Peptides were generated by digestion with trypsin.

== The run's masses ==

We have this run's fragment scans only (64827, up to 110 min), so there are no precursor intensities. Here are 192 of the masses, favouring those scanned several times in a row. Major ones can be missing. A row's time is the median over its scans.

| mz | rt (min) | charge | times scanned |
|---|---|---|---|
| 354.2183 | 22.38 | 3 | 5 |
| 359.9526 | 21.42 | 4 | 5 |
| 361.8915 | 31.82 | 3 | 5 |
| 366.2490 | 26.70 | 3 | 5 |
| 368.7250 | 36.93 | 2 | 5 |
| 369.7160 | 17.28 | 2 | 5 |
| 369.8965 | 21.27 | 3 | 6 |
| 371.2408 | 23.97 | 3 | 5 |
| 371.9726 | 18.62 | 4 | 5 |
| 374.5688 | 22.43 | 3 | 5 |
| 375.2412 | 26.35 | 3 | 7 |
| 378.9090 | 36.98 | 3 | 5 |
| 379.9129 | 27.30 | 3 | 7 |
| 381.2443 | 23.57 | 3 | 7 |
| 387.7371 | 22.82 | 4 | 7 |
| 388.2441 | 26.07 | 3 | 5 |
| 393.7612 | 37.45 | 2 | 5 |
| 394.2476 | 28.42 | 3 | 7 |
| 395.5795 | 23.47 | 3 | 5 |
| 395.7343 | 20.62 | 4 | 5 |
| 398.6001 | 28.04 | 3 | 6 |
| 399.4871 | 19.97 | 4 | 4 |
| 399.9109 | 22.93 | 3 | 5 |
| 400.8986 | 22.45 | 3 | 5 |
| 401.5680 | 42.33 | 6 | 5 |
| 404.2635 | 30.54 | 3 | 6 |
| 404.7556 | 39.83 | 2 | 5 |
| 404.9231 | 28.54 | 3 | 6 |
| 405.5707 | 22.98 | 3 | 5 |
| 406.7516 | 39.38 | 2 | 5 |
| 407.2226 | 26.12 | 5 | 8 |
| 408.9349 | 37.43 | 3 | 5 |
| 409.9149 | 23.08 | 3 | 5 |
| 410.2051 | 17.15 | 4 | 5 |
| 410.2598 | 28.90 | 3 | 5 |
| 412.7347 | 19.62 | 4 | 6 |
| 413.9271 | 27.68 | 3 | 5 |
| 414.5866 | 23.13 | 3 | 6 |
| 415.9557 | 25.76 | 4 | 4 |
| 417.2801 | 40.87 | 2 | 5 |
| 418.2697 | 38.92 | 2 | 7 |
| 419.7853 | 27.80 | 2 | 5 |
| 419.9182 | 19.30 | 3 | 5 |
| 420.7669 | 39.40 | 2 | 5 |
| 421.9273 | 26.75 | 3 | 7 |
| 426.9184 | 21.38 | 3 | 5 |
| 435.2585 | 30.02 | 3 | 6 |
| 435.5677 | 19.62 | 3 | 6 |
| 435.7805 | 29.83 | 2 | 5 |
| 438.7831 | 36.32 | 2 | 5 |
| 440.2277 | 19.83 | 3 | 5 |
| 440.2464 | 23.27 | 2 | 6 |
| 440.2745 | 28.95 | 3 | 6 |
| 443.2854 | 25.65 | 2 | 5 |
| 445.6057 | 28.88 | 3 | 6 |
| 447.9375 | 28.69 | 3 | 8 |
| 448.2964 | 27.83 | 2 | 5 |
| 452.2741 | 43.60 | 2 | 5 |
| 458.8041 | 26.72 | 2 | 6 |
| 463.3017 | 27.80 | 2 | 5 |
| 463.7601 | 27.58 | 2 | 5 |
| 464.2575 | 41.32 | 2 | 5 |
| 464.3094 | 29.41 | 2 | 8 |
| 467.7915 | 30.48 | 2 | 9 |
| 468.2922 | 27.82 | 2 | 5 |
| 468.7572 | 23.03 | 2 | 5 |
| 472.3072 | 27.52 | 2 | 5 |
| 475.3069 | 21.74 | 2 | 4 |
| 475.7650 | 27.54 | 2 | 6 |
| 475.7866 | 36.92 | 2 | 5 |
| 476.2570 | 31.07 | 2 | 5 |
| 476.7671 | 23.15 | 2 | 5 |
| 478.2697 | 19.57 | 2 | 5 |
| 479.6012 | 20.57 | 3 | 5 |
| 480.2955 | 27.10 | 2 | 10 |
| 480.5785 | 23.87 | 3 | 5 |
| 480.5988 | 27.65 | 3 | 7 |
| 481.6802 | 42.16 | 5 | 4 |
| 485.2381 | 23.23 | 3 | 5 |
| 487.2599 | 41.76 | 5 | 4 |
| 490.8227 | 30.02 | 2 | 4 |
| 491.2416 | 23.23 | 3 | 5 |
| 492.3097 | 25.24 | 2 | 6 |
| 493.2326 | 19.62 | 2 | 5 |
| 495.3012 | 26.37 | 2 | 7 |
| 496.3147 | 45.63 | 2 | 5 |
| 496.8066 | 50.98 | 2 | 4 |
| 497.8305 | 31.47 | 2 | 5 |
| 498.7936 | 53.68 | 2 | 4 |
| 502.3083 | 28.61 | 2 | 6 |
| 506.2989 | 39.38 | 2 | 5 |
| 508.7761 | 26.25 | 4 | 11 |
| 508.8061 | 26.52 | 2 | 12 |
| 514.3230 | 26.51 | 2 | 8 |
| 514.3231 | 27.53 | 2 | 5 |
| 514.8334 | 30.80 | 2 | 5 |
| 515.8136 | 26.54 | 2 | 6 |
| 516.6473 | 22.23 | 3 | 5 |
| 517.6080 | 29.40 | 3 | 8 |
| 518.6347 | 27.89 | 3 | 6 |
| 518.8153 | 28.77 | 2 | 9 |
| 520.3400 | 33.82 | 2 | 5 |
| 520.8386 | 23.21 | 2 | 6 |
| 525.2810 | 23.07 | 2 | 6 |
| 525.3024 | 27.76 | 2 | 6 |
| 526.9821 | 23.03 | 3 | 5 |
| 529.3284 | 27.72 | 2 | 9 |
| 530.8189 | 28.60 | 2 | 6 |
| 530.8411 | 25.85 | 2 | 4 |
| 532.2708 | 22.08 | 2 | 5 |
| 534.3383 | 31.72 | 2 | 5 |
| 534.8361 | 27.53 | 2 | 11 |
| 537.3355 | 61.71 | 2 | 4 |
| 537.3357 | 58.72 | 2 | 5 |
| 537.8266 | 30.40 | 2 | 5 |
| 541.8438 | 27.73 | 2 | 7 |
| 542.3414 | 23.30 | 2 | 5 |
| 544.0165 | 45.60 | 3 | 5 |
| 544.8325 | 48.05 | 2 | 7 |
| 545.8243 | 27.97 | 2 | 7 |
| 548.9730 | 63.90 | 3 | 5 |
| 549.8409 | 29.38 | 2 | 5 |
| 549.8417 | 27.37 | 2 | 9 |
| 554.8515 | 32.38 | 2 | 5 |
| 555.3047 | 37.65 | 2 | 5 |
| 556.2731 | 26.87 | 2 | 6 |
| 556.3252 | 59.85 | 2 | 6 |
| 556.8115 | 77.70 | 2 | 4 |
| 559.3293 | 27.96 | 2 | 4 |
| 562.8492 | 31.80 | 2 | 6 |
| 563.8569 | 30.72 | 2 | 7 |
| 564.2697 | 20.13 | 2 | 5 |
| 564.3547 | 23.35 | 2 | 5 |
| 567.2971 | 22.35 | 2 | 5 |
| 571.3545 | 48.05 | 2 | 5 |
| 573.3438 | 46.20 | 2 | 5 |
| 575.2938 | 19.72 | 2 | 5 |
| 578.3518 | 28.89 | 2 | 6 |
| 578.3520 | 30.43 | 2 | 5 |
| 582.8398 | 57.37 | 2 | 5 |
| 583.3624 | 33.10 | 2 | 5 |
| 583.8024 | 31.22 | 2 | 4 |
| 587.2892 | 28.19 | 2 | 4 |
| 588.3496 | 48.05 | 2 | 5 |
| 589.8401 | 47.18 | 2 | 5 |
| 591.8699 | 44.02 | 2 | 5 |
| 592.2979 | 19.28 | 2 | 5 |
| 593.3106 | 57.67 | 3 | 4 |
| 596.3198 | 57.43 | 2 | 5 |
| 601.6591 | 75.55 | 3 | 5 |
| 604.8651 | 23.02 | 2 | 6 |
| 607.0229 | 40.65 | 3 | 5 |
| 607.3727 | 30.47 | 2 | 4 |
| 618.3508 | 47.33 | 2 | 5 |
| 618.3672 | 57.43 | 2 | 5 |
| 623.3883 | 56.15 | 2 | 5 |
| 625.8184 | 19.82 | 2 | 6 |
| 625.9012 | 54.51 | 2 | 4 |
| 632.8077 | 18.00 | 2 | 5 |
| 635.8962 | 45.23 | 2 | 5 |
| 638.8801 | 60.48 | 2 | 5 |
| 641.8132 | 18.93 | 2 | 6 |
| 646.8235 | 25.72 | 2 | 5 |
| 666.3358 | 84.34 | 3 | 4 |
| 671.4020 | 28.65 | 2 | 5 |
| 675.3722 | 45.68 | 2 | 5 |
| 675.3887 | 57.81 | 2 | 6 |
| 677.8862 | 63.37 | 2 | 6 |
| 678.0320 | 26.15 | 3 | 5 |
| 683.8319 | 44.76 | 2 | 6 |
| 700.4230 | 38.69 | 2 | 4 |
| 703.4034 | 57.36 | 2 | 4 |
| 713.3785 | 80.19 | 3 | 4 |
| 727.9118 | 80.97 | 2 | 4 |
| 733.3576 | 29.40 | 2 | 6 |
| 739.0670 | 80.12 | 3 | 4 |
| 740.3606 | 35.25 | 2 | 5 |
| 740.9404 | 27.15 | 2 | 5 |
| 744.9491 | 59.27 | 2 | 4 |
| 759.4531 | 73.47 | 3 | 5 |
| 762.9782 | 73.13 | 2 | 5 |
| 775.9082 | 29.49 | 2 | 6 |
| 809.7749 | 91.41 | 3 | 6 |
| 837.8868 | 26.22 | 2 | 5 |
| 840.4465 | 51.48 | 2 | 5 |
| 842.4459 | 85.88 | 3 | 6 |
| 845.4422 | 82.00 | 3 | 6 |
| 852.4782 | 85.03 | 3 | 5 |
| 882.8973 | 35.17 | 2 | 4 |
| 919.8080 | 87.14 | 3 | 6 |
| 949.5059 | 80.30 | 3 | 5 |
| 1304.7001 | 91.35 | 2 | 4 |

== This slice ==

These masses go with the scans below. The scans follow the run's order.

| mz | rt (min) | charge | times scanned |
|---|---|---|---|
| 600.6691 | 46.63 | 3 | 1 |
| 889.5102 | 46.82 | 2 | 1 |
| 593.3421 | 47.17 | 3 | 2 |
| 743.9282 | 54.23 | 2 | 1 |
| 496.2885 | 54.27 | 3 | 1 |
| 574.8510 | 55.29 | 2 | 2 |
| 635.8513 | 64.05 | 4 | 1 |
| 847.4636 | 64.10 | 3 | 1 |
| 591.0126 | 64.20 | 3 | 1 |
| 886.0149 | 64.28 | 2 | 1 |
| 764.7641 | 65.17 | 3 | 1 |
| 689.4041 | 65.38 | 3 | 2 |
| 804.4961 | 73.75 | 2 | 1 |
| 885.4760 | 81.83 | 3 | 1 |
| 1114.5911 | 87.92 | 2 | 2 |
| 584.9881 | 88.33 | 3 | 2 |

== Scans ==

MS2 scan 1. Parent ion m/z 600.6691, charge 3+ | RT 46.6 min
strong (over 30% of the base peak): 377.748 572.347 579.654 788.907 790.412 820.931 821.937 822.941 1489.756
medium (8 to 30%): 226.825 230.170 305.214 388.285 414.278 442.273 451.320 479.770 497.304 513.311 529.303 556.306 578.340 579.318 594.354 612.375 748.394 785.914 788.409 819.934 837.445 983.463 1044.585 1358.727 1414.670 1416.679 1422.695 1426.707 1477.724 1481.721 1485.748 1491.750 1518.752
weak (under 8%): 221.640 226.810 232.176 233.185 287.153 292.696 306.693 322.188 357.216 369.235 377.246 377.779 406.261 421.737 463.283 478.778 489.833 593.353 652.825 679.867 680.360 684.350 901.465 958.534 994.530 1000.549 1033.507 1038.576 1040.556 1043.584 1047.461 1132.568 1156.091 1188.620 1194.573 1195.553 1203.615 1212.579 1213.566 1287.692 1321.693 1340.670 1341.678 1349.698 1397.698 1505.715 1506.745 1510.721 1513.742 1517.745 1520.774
Possible peptides: no reliable match

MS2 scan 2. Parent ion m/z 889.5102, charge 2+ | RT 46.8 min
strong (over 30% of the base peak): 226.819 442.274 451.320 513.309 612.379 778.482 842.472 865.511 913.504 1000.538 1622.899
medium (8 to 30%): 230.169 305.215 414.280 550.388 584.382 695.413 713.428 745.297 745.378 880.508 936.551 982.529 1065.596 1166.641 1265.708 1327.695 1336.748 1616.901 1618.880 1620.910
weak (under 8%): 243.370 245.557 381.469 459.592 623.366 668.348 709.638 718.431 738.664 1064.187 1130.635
Possible peptides:
1. [TMTpro]-HAVTEASPMVK[TMTpro] | firm
Assignments: 778.48 -> y4 | 442.27 -> b1 | 451.32 -> y1 | 612.38 -> b3 | 513.31 -> b2 | 1000.54 -> b7 | 913.50 -> b6 | 865.51 -> y5 | 842.47 -> b5 | 1336.75 -> y10 | 1265.71 -> y9 | 414.28 -> a1 | 936.55 -> y6 | 550.39 -> y2 | 305.22 -> cleaved tag | 1166.64 -> y8 | 713.43 -> b4 | 880.51 -> precursor-H2O(2+) | 1327.70 -> b10 | 982.53 -> b7-H2O | 1065.60 -> y7 | 584.38 -> a3 | 695.41 -> b4-H2O

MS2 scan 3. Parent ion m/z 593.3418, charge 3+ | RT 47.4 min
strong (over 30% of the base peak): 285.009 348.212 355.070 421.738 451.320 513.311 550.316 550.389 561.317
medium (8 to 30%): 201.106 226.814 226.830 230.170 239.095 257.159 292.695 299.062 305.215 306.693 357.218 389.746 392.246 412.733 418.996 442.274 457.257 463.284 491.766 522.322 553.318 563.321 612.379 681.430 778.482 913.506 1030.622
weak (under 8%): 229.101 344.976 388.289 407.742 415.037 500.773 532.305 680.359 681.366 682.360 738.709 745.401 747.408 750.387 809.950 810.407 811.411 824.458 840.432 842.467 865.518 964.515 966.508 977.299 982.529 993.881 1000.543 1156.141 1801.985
The same neutral mass as scan 2, in a different charge state. The peaks in common include scan 2's b3, b5, b6, b7, y1, y2, y4 and y5.
Possible peptides:
1. [TMTpro]-HAVTEASPMVK[TMTpro] | firm
Assignments: 451.32 -> y1 | 550.39 -> y2 | 513.31 -> b2 | 421.74 -> b5(2+) | 348.21 -> b4-H2O(2+) | 778.48 -> y4 | 612.38 -> b3 | 681.43 -> y3 | 306.69 -> b3(2+) | 442.27 -> b1 | 412.73 -> b5-H2O(2+) | 357.22 -> b4(2+) | 457.26 -> b6(2+) | 491.77 -> b7-H2O(2+) | 305.22 -> cleaved tag | 257.16 -> b2(2+) | 913.51 -> b6 | 201.11 -> int. PM-CO | 389.75 -> y4(2+) | 229.10 -> int. PM | 982.53 -> b7-H2O | 842.47 -> b5 | 500.77 -> b7(2+) | 1000.54 -> b7 | 865.52 -> y5 | 824.46 -> b5-H2O

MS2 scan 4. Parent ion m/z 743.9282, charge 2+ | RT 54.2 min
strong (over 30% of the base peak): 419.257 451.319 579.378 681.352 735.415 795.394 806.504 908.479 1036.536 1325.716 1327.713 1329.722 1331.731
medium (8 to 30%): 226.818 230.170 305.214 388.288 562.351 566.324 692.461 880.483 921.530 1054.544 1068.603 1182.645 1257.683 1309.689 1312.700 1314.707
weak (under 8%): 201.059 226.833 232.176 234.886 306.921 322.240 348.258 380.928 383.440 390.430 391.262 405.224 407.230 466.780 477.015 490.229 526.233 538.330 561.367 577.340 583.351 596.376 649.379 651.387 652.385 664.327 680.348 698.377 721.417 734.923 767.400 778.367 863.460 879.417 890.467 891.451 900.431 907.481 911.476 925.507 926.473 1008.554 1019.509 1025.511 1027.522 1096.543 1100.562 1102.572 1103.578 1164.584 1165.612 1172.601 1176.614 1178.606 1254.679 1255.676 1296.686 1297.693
Possible peptides:
1. [TMTpro]-NFDNIQK[TMTpro] | firm
Assignments: 681.35 -> b3 | 795.39 -> b4 | 451.32 -> y1 | 908.48 -> b5 | 579.38 -> y2 | 806.50 -> y4 | 1036.54 -> b6 | 419.26 -> b1 | 735.42 -> precursor-NH3(2+) | 305.21 -> cleaved tag | 880.48 -> a5 | 1068.60 -> y6 | 692.46 -> y3 | 921.53 -> y5 | 562.35 -> y2-NH3 | 566.32 -> b2 | 538.33 -> a2 | 734.92 -> precursor-H2O(2+) | 391.26 -> a1 | 767.40 -> a4 | 561.37 -> y2-H2O | 1019.51 -> b6-NH3 | 778.37 -> b4-NH3 | 891.45 -> b5-NH3 | 664.33 -> b3-NH3 | 890.47 -> b5-H2O | 490.23 -> int. FDNI

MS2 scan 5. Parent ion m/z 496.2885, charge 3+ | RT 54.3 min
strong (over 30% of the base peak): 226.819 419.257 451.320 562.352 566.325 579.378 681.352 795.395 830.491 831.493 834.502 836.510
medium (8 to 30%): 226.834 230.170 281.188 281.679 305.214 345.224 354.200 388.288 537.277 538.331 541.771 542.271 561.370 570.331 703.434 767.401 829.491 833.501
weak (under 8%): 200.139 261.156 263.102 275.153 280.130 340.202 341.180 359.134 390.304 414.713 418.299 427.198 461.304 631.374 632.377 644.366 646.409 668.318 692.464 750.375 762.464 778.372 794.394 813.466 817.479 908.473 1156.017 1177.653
The same neutral mass as scan 4, in a different charge state and at about the same time. The peaks in common include that scan's b1, b2, b3, b4, b5, y1, y2 and y3.
Possible peptides:
1. [TMTpro]-NFDNIQK[TMTpro] | firm
Assignments: 795.40 -> b4 | 451.32 -> y1 | 419.26 -> b1 | 579.38 -> y2 | 681.35 -> b3 | 566.33 -> b2 | 562.35 -> y2-NH3 | 305.21 -> cleaved tag | 767.40 -> a4 | 281.68 -> y2-NH3(2+) | 561.37 -> y2-H2O | 538.33 -> a2 | 263.10 -> int. FD | 778.37 -> b4-NH3 | 692.46 -> y3 | 908.47 -> b5

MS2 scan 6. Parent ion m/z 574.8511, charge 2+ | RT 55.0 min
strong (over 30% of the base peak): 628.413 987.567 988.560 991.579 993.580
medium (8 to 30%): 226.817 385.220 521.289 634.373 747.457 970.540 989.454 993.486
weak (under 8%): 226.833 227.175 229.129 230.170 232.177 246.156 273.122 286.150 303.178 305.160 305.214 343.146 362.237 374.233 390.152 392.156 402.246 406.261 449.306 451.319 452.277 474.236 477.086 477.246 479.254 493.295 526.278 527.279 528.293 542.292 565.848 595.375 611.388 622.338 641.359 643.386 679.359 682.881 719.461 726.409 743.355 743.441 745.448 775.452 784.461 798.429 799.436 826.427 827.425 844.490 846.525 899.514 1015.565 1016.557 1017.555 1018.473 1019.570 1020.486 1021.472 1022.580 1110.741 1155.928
Possible peptides:
1. [TMTpro]-TDLIVGAR | firm
Assignments: 628.41 -> y6 | 747.46 -> b4 | 634.37 -> b3 | 521.29 -> b2 | 385.22 -> y4-NH3 | 286.15 -> y3-NH3 | 743.44 -> y7 | 846.53 -> b5 | 406.26 -> b1 | 402.25 -> y4 | 303.18 -> y3 | 565.85 -> precursor-H2O(2+) | 719.46 -> a4 | 305.21 -> cleaved tag | 229.13 -> y2-NH3 | 611.39 -> y6-NH3 | 246.16 -> y2 | 726.41 -> y7-NH3 | 493.30 -> a2
Apparently also in the isolation window: [TMTpro]-TSEGFFR, charge 2, m/z 574.31; its peaks: 526.28 -> y4 | 622.34 -> b3 | 679.36 -> b4 | 826.43 -> b5

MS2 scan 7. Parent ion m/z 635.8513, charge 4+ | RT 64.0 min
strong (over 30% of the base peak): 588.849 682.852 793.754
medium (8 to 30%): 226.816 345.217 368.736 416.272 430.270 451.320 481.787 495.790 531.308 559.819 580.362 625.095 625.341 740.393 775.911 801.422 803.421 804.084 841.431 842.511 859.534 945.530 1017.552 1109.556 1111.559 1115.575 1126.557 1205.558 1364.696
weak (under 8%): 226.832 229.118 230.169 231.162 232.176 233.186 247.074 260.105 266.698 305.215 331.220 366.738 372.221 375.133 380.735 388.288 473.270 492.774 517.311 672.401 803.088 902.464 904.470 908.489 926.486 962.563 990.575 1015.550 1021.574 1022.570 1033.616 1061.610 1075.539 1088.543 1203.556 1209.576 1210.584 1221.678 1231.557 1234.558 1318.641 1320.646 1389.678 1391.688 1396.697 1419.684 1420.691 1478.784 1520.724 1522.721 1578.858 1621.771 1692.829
Possible peptides:
1. [TMTpro]-RVEAVMAGMDITPEREK[TMTpro] | firm
Assignments: 682.85 -> b10(2+) | 588.85 -> y7(2+) | 559.82 -> b8(2+) | 495.79 -> b6(2+) | 740.39 -> y10(2+) | 775.91 -> y11(2+) | 345.22 -> b3(2+) | 625.34 -> b9(2+) | 531.31 -> b7(2+) | 430.27 -> b5(2+) | 481.79 -> y5(2+) | 841.43 -> y12(2+) | 842.51 -> b5-NH3 | 368.74 -> y3(2+) | 1364.70 -> b10 | 945.53 -> y5-NH3 | 580.36 -> y2 | 451.32 -> y1 | 859.53 -> b5 | 962.56 -> y5 | 473.27 -> y5-NH3(2+) | 380.74 -> b4(2+) | 672.40 -> b3-NH3 | 990.58 -> b6 | 926.49 -> y14(2+) | 372.22 -> b4-NH3(2+) | 375.13 -> int. AGMD | 231.16 -> b1(2+) | 305.22 -> cleaved tag | 1033.62 -> a7 | 1061.61 -> b7 | 260.11 -> int. MAG | 229.12 -> int. VE | 247.07 -> int. MD

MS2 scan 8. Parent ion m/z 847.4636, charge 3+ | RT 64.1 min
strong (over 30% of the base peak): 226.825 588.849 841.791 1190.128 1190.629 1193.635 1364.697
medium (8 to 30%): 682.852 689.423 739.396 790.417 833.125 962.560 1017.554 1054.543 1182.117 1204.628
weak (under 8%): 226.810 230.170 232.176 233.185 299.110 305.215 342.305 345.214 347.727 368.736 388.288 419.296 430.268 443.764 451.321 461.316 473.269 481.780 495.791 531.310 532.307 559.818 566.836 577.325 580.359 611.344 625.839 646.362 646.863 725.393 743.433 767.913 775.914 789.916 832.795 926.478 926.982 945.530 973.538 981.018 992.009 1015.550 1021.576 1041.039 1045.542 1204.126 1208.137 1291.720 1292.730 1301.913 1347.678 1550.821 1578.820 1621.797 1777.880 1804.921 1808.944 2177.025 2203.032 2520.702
The same neutral mass as scan 7, in a different charge state and at about the same time. Shared peaks include scan 7's y1, y2, y3(2+), y5, y5(2+), y7(2+), y11(2+) and y14(2+).
Possible peptides:
1. [TMTpro]-RVEAVMAGMDITPEREK[TMTpro] | firm
Assignments: 588.85 -> y7(2+) | 1364.70 -> b10 | 841.79 -> precursor-NH3(3+) | 682.85 -> b10(2+) | 689.42 -> b3 | 962.56 -> y5 | 739.40 -> b11(2+) | 945.53 -> y5-NH3 | 481.78 -> y5(2+) | 368.74 -> y3(2+) | 461.32 -> b1 | 451.32 -> y1 | 559.82 -> b8(2+) | 473.27 -> y5-NH3(2+) | 580.36 -> y2 | 1550.82 -> y11 | 789.92 -> b12(2+) | 532.31 -> y6(2+) | 305.22 -> cleaved tag | 1045.54 -> b16(2+) | 1578.82 -> b12 | 1347.68 -> b10-NH3 | 926.98 -> y14(2+) iso1 | 531.31 -> b7(2+) | 430.27 -> b5(2+) | 926.48 -> y14(2+) | 775.91 -> y11(2+) | 981.02 -> b15(2+) | 495.79 -> b6(2+) | 743.43 -> b4-NH3 | 1804.92 -> b14 | 1292.73 -> y8 iso1 | 1291.72 -> y8 | 646.36 -> y8(2+) | 973.54 -> b6-NH3 | 345.21 -> b3(2+)

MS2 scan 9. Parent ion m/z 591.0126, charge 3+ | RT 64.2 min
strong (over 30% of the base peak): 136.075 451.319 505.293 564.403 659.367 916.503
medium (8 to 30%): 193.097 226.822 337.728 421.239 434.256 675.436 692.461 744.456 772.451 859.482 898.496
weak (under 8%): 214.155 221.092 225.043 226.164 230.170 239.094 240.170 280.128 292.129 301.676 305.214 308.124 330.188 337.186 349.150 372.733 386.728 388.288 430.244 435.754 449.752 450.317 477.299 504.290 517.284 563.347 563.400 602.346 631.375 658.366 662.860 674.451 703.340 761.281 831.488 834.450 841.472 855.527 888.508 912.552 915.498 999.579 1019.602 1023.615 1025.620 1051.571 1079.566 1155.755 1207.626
Possible peptides:
1. [TMTpro]-EAPGLSGYQLK[TMTpro] | firm
Assignments: 451.32 -> y1 | 659.37 -> b4 | 564.40 -> y2 | 505.29 -> b2 | 136.08 -> imm. Y | 916.50 -> b7 | 772.45 -> b5 | 434.26 -> b1 | 675.44 -> y3-NH3 | 692.46 -> y3 | 859.48 -> b6 | 744.46 -> a5 | 193.10 -> int. GY-CO | 898.50 -> b7-H2O | 305.21 -> cleaved tag | 292.13 -> int. YQ | 1079.57 -> b8 | 1051.57 -> a8 | 674.45 -> y3-H2O | 477.30 -> a2 | 221.09 -> int. GY | 308.12 -> int. SGY | 855.53 -> y4 | 831.49 -> a6 | 349.15 -> int. GYQ | 841.47 -> b6-H2O | 888.51 -> a7 | 912.55 -> y5 | 1207.63 -> b9 | 999.58 -> y6 | 226.16 -> y1(2+) | 631.38 -> a4 | 602.35 -> b3

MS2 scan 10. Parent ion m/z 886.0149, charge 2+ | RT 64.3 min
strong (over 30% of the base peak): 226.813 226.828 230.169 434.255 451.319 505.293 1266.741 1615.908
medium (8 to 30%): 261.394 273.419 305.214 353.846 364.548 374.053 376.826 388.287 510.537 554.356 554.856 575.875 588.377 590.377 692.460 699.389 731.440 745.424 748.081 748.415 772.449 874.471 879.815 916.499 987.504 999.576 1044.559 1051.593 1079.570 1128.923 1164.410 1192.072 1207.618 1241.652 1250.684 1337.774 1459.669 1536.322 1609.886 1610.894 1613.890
The same neutral mass as scan 9, in a different charge state and at about the same time. Recurring here: scan 9's b2, b5, b7, b8, b9, y1, y3 and y6.
Possible peptides:
1. [TMTpro]-EAPGLSGYQLK[TMTpro] | firm
Assignments: 451.32 -> y1 | 434.26 -> b1 | 505.29 -> b2 | 1266.74 -> y9 | 305.21 -> cleaved tag | 1337.77 -> y10 | 692.46 -> y3 | 1079.57 -> b8 | 772.45 -> b5 | 1207.62 -> b9 | 999.58 -> y6 | 916.50 -> b7

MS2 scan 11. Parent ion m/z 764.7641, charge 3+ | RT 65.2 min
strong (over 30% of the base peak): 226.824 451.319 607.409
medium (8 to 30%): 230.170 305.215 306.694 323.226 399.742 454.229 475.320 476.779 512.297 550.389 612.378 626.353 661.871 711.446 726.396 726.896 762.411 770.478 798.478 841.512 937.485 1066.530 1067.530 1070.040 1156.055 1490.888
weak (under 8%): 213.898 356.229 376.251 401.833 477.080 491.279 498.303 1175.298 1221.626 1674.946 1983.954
Possible peptides:
1. [TMTpro]-AVHVSPGALDAEAYGVK[TMTpro] | firm
Assignments: 451.32 -> y1 | 607.41 -> y3 | 612.38 -> b3 | 798.48 -> b5 | 306.69 -> b3(2+) | 475.32 -> b2 | 512.30 -> b8(2+) | 454.23 -> int. PGALD | 726.90 -> b12(2+) iso1 | 626.35 -> b10(2+) | 726.40 -> b12(2+) | 550.39 -> y2 | 770.48 -> y4 | 711.45 -> b4 | 841.51 -> y5 | 399.74 -> b5(2+) | 661.87 -> b11(2+) | 305.22 -> cleaved tag | 476.78 -> b7(2+) | 356.23 -> b4(2+) | 376.25 -> b1

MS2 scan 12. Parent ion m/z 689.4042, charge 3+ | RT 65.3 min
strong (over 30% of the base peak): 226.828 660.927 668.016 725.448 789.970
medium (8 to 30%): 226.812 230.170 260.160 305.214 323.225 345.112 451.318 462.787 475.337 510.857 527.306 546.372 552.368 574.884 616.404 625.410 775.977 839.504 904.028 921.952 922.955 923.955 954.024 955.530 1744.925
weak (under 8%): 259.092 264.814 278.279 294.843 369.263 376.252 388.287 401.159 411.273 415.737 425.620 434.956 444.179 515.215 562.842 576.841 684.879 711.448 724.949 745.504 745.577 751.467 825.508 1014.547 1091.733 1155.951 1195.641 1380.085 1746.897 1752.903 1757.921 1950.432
Possible peptides:
1. [TMTpro]-K[TMTpro]LVAAGTAEEVEIQ | firm
Assignments: 789.97 -> b10(2+) | 725.45 -> b9(2+) | 660.93 -> b8(2+) | 625.41 -> b7(2+) | 546.37 -> b5(2+) | 574.88 -> b6(2+) | 616.40 -> b7-H2O(2+) | 839.50 -> b11(2+) | 475.34 -> b3(2+) | 510.86 -> b4(2+) | 260.16 -> y2 | 904.03 -> b12(2+) | 305.21 -> cleaved tag | 259.09 -> int. EE | 1091.73 -> b5 | 369.26 -> b1(2+)

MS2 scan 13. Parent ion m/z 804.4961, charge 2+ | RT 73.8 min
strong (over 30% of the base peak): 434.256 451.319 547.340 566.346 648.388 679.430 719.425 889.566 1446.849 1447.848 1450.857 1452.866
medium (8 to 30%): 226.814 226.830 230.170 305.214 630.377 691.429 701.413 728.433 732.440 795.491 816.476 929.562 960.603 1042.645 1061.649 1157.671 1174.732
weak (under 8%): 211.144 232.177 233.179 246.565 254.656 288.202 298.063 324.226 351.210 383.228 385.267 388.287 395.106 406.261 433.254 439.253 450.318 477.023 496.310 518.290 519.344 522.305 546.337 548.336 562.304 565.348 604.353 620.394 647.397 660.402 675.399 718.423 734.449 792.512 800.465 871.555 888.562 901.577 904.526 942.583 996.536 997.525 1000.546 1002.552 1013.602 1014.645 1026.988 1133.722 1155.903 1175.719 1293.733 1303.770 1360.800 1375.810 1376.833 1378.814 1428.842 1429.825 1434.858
Possible peptides:
1. [TMTpro]-ELTAPILDK[TMTpro] | firm
Assignments: 889.57 -> y5 | 719.43 -> b4 | 451.32 -> y1 | 648.39 -> b3 | 434.26 -> b1 | 547.34 -> b2 | 679.43 -> y3 | 566.35 -> y2 | 960.60 -> y6 | 929.56 -> b6 | 1157.67 -> b8 | 701.41 -> b4-H2O | 1174.73 -> y8 | 1061.65 -> y7 | 305.21 -> cleaved tag | 1042.65 -> b7 | 630.38 -> b3-H2O | 691.43 -> a4 | 795.49 -> precursor-H2O(2+) | 816.48 -> b5 | 406.26 -> a1 | 519.34 -> a2 | 620.39 -> a3 | 439.25 -> int. PILD | 792.51 -> y4 | 871.56 -> y5-H2O | 1014.65 -> a7 | 324.23 -> int. PIL | 548.34 -> y2-H2O | 211.14 -> int. PI | 383.23 -> int. LTAP

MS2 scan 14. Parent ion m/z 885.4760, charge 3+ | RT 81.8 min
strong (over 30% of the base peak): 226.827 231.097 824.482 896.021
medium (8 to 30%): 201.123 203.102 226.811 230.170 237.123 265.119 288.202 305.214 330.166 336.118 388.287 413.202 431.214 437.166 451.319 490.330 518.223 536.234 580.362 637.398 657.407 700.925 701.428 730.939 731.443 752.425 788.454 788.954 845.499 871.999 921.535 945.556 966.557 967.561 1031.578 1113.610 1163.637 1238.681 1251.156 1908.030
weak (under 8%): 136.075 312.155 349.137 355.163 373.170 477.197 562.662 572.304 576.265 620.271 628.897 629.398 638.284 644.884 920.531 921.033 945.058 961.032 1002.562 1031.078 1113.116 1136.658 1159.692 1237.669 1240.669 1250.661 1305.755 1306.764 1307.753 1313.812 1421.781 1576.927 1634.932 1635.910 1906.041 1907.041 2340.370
Possible peptides:
1. TEVTYGDVTLDFGK[TMTpro]PFEK[TMTpro] | firm
Assignments: 824.48 -> y4 | 231.10 -> b2 | 203.10 -> a2 | 451.32 -> y1 | 330.17 -> b3 | 731.44 -> y7(2+) iso1 | 730.94 -> y7(2+) | 657.41 -> y6(2+) | 413.20 -> b4-H2O | 305.21 -> cleaved tag | 580.36 -> y2 | 788.95 -> y8(2+) iso1 | 752.43 -> int. DFGK[TMTpro] | 431.21 -> b4 | 945.56 -> y11(2+) iso1 | 437.17 -> int. TYGD | 490.33 -> int. GK[TMTpro] | 237.12 -> int. TY-CO | 788.45 -> y8(2+) | 265.12 -> int. TY | 201.12 -> int. VT | 336.12 -> int. YGD | 637.40 -> int. FGK[TMTpro] | 136.08 -> imm. Y | 945.06 -> y11(2+) | 629.40 -> y5(2+) iso1 | 628.90 -> y5(2+) | 312.16 -> b3-H2O | 576.27 -> b5-H2O | 373.17 -> int. GDVT | 1002.56 -> y12(2+) | 1313.81 -> y6 | 1031.08 -> y13(2+)

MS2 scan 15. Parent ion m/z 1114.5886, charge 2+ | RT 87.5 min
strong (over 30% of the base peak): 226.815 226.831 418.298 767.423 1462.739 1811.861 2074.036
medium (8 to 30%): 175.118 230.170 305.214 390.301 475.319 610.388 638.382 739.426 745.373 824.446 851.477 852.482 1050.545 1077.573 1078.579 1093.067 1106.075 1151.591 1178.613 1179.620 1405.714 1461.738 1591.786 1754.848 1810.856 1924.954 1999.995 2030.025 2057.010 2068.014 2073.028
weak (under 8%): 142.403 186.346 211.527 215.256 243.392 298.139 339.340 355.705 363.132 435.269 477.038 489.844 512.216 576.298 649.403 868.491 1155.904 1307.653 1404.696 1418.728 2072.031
Possible peptides:
1. [TMTpro]-LGYEGPETPEAMTLFIR | good
Assignments: 418.30 -> b1 | 767.42 -> b4 | 390.30 -> a1 | 1461.74 -> y13 | 1151.59 -> b8 | 638.38 -> b3 | 1078.58 -> y9 iso1 | 475.32 -> b2 | 852.48 -> y7 iso1 | 851.48 -> y7 | 1077.57 -> y9 | 305.21 -> cleaved tag | 175.12 -> y1 | 1179.62 -> y10 iso1 | 824.45 -> b5 | 1810.86 -> y16 | 1106.08 -> precursor-NH3(2+) | 610.39 -> a3 | 1178.61 -> y10 | 1050.55 -> b7 | 739.43 -> a4 | 649.40 -> y5 | 435.27 -> y3 | 1307.65 -> y11 | 298.14 -> int. PEA

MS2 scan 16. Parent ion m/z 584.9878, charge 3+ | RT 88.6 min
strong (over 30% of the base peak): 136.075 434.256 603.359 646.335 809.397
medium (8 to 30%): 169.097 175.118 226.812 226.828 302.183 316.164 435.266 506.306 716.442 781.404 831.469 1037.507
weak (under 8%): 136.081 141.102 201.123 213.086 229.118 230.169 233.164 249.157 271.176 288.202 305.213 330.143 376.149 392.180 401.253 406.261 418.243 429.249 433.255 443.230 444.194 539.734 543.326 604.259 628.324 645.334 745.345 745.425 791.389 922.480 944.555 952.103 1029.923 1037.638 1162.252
Possible peptides:
1. [TMTpro]-EPDYLDIPAFLR | firm
Assignments: 603.36 -> y5 | 646.34 -> b3 | 434.26 -> b1 | 809.40 -> b4 | 136.08 -> imm. Y | 831.47 -> y7 | 1037.51 -> b6 | 716.44 -> y6 | 506.31 -> y4 | 435.27 -> y3 | 302.18 -> y5(2+) | 316.16 -> int. PAF | 781.40 -> a4 | 175.12 -> y1 | 169.10 -> int. PA | 406.26 -> a1 | 418.24 -> y3-NH3 | 604.26 -> int. PDYLD | 271.18 -> y2-NH3 | 213.09 -> int. PD | 229.12 -> int. LD | 944.56 -> y8 | 392.18 -> int. DYL | 376.15 -> int. PDY | 429.25 -> int. IPAF | 305.21 -> cleaved tag | 141.10 -> int. PA-CO | 288.20 -> y2 | 201.12 -> int. LD-CO | 791.39 -> b4-H2O | 628.32 -> b3-H2O | 922.48 -> b5

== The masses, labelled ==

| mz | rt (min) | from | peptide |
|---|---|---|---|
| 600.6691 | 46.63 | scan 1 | not assigned |
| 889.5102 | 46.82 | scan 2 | [TMTpro]-HAVTEASPMVK[TMTpro] |
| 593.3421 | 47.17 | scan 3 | [TMTpro]-HAVTEASPMVK[TMTpro] |
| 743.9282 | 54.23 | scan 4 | [TMTpro]-NFDNIQK[TMTpro] |
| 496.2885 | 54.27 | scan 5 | [TMTpro]-NFDNIQK[TMTpro] |
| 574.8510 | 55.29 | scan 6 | [TMTpro]-TDLIVGAR |
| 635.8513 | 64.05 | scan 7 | [TMTpro]-RVEAVMAGMDITPEREK[TMTpro] |
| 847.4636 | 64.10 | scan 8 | [TMTpro]-RVEAVMAGMDITPEREK[TMTpro] |
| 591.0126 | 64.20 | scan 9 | [TMTpro]-EAPGLSGYQLK[TMTpro] |
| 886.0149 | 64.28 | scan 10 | [TMTpro]-EAPGLSGYQLK[TMTpro] |
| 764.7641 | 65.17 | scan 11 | [TMTpro]-AVHVSPGALDAEAYGVK[TMTpro] |
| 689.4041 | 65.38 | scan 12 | [TMTpro]-K[TMTpro]LVAAGTAEEVEIQ |
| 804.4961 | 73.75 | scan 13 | [TMTpro]-ELTAPILDK[TMTpro] |
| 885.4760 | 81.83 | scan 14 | TEVTYGDVTLDFGK[TMTpro]PFEK[TMTpro] |
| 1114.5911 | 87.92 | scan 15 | [TMTpro]-LGYEGPETPEAMTLFIR |
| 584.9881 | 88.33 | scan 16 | [TMTpro]-EPDYLDIPAFLR |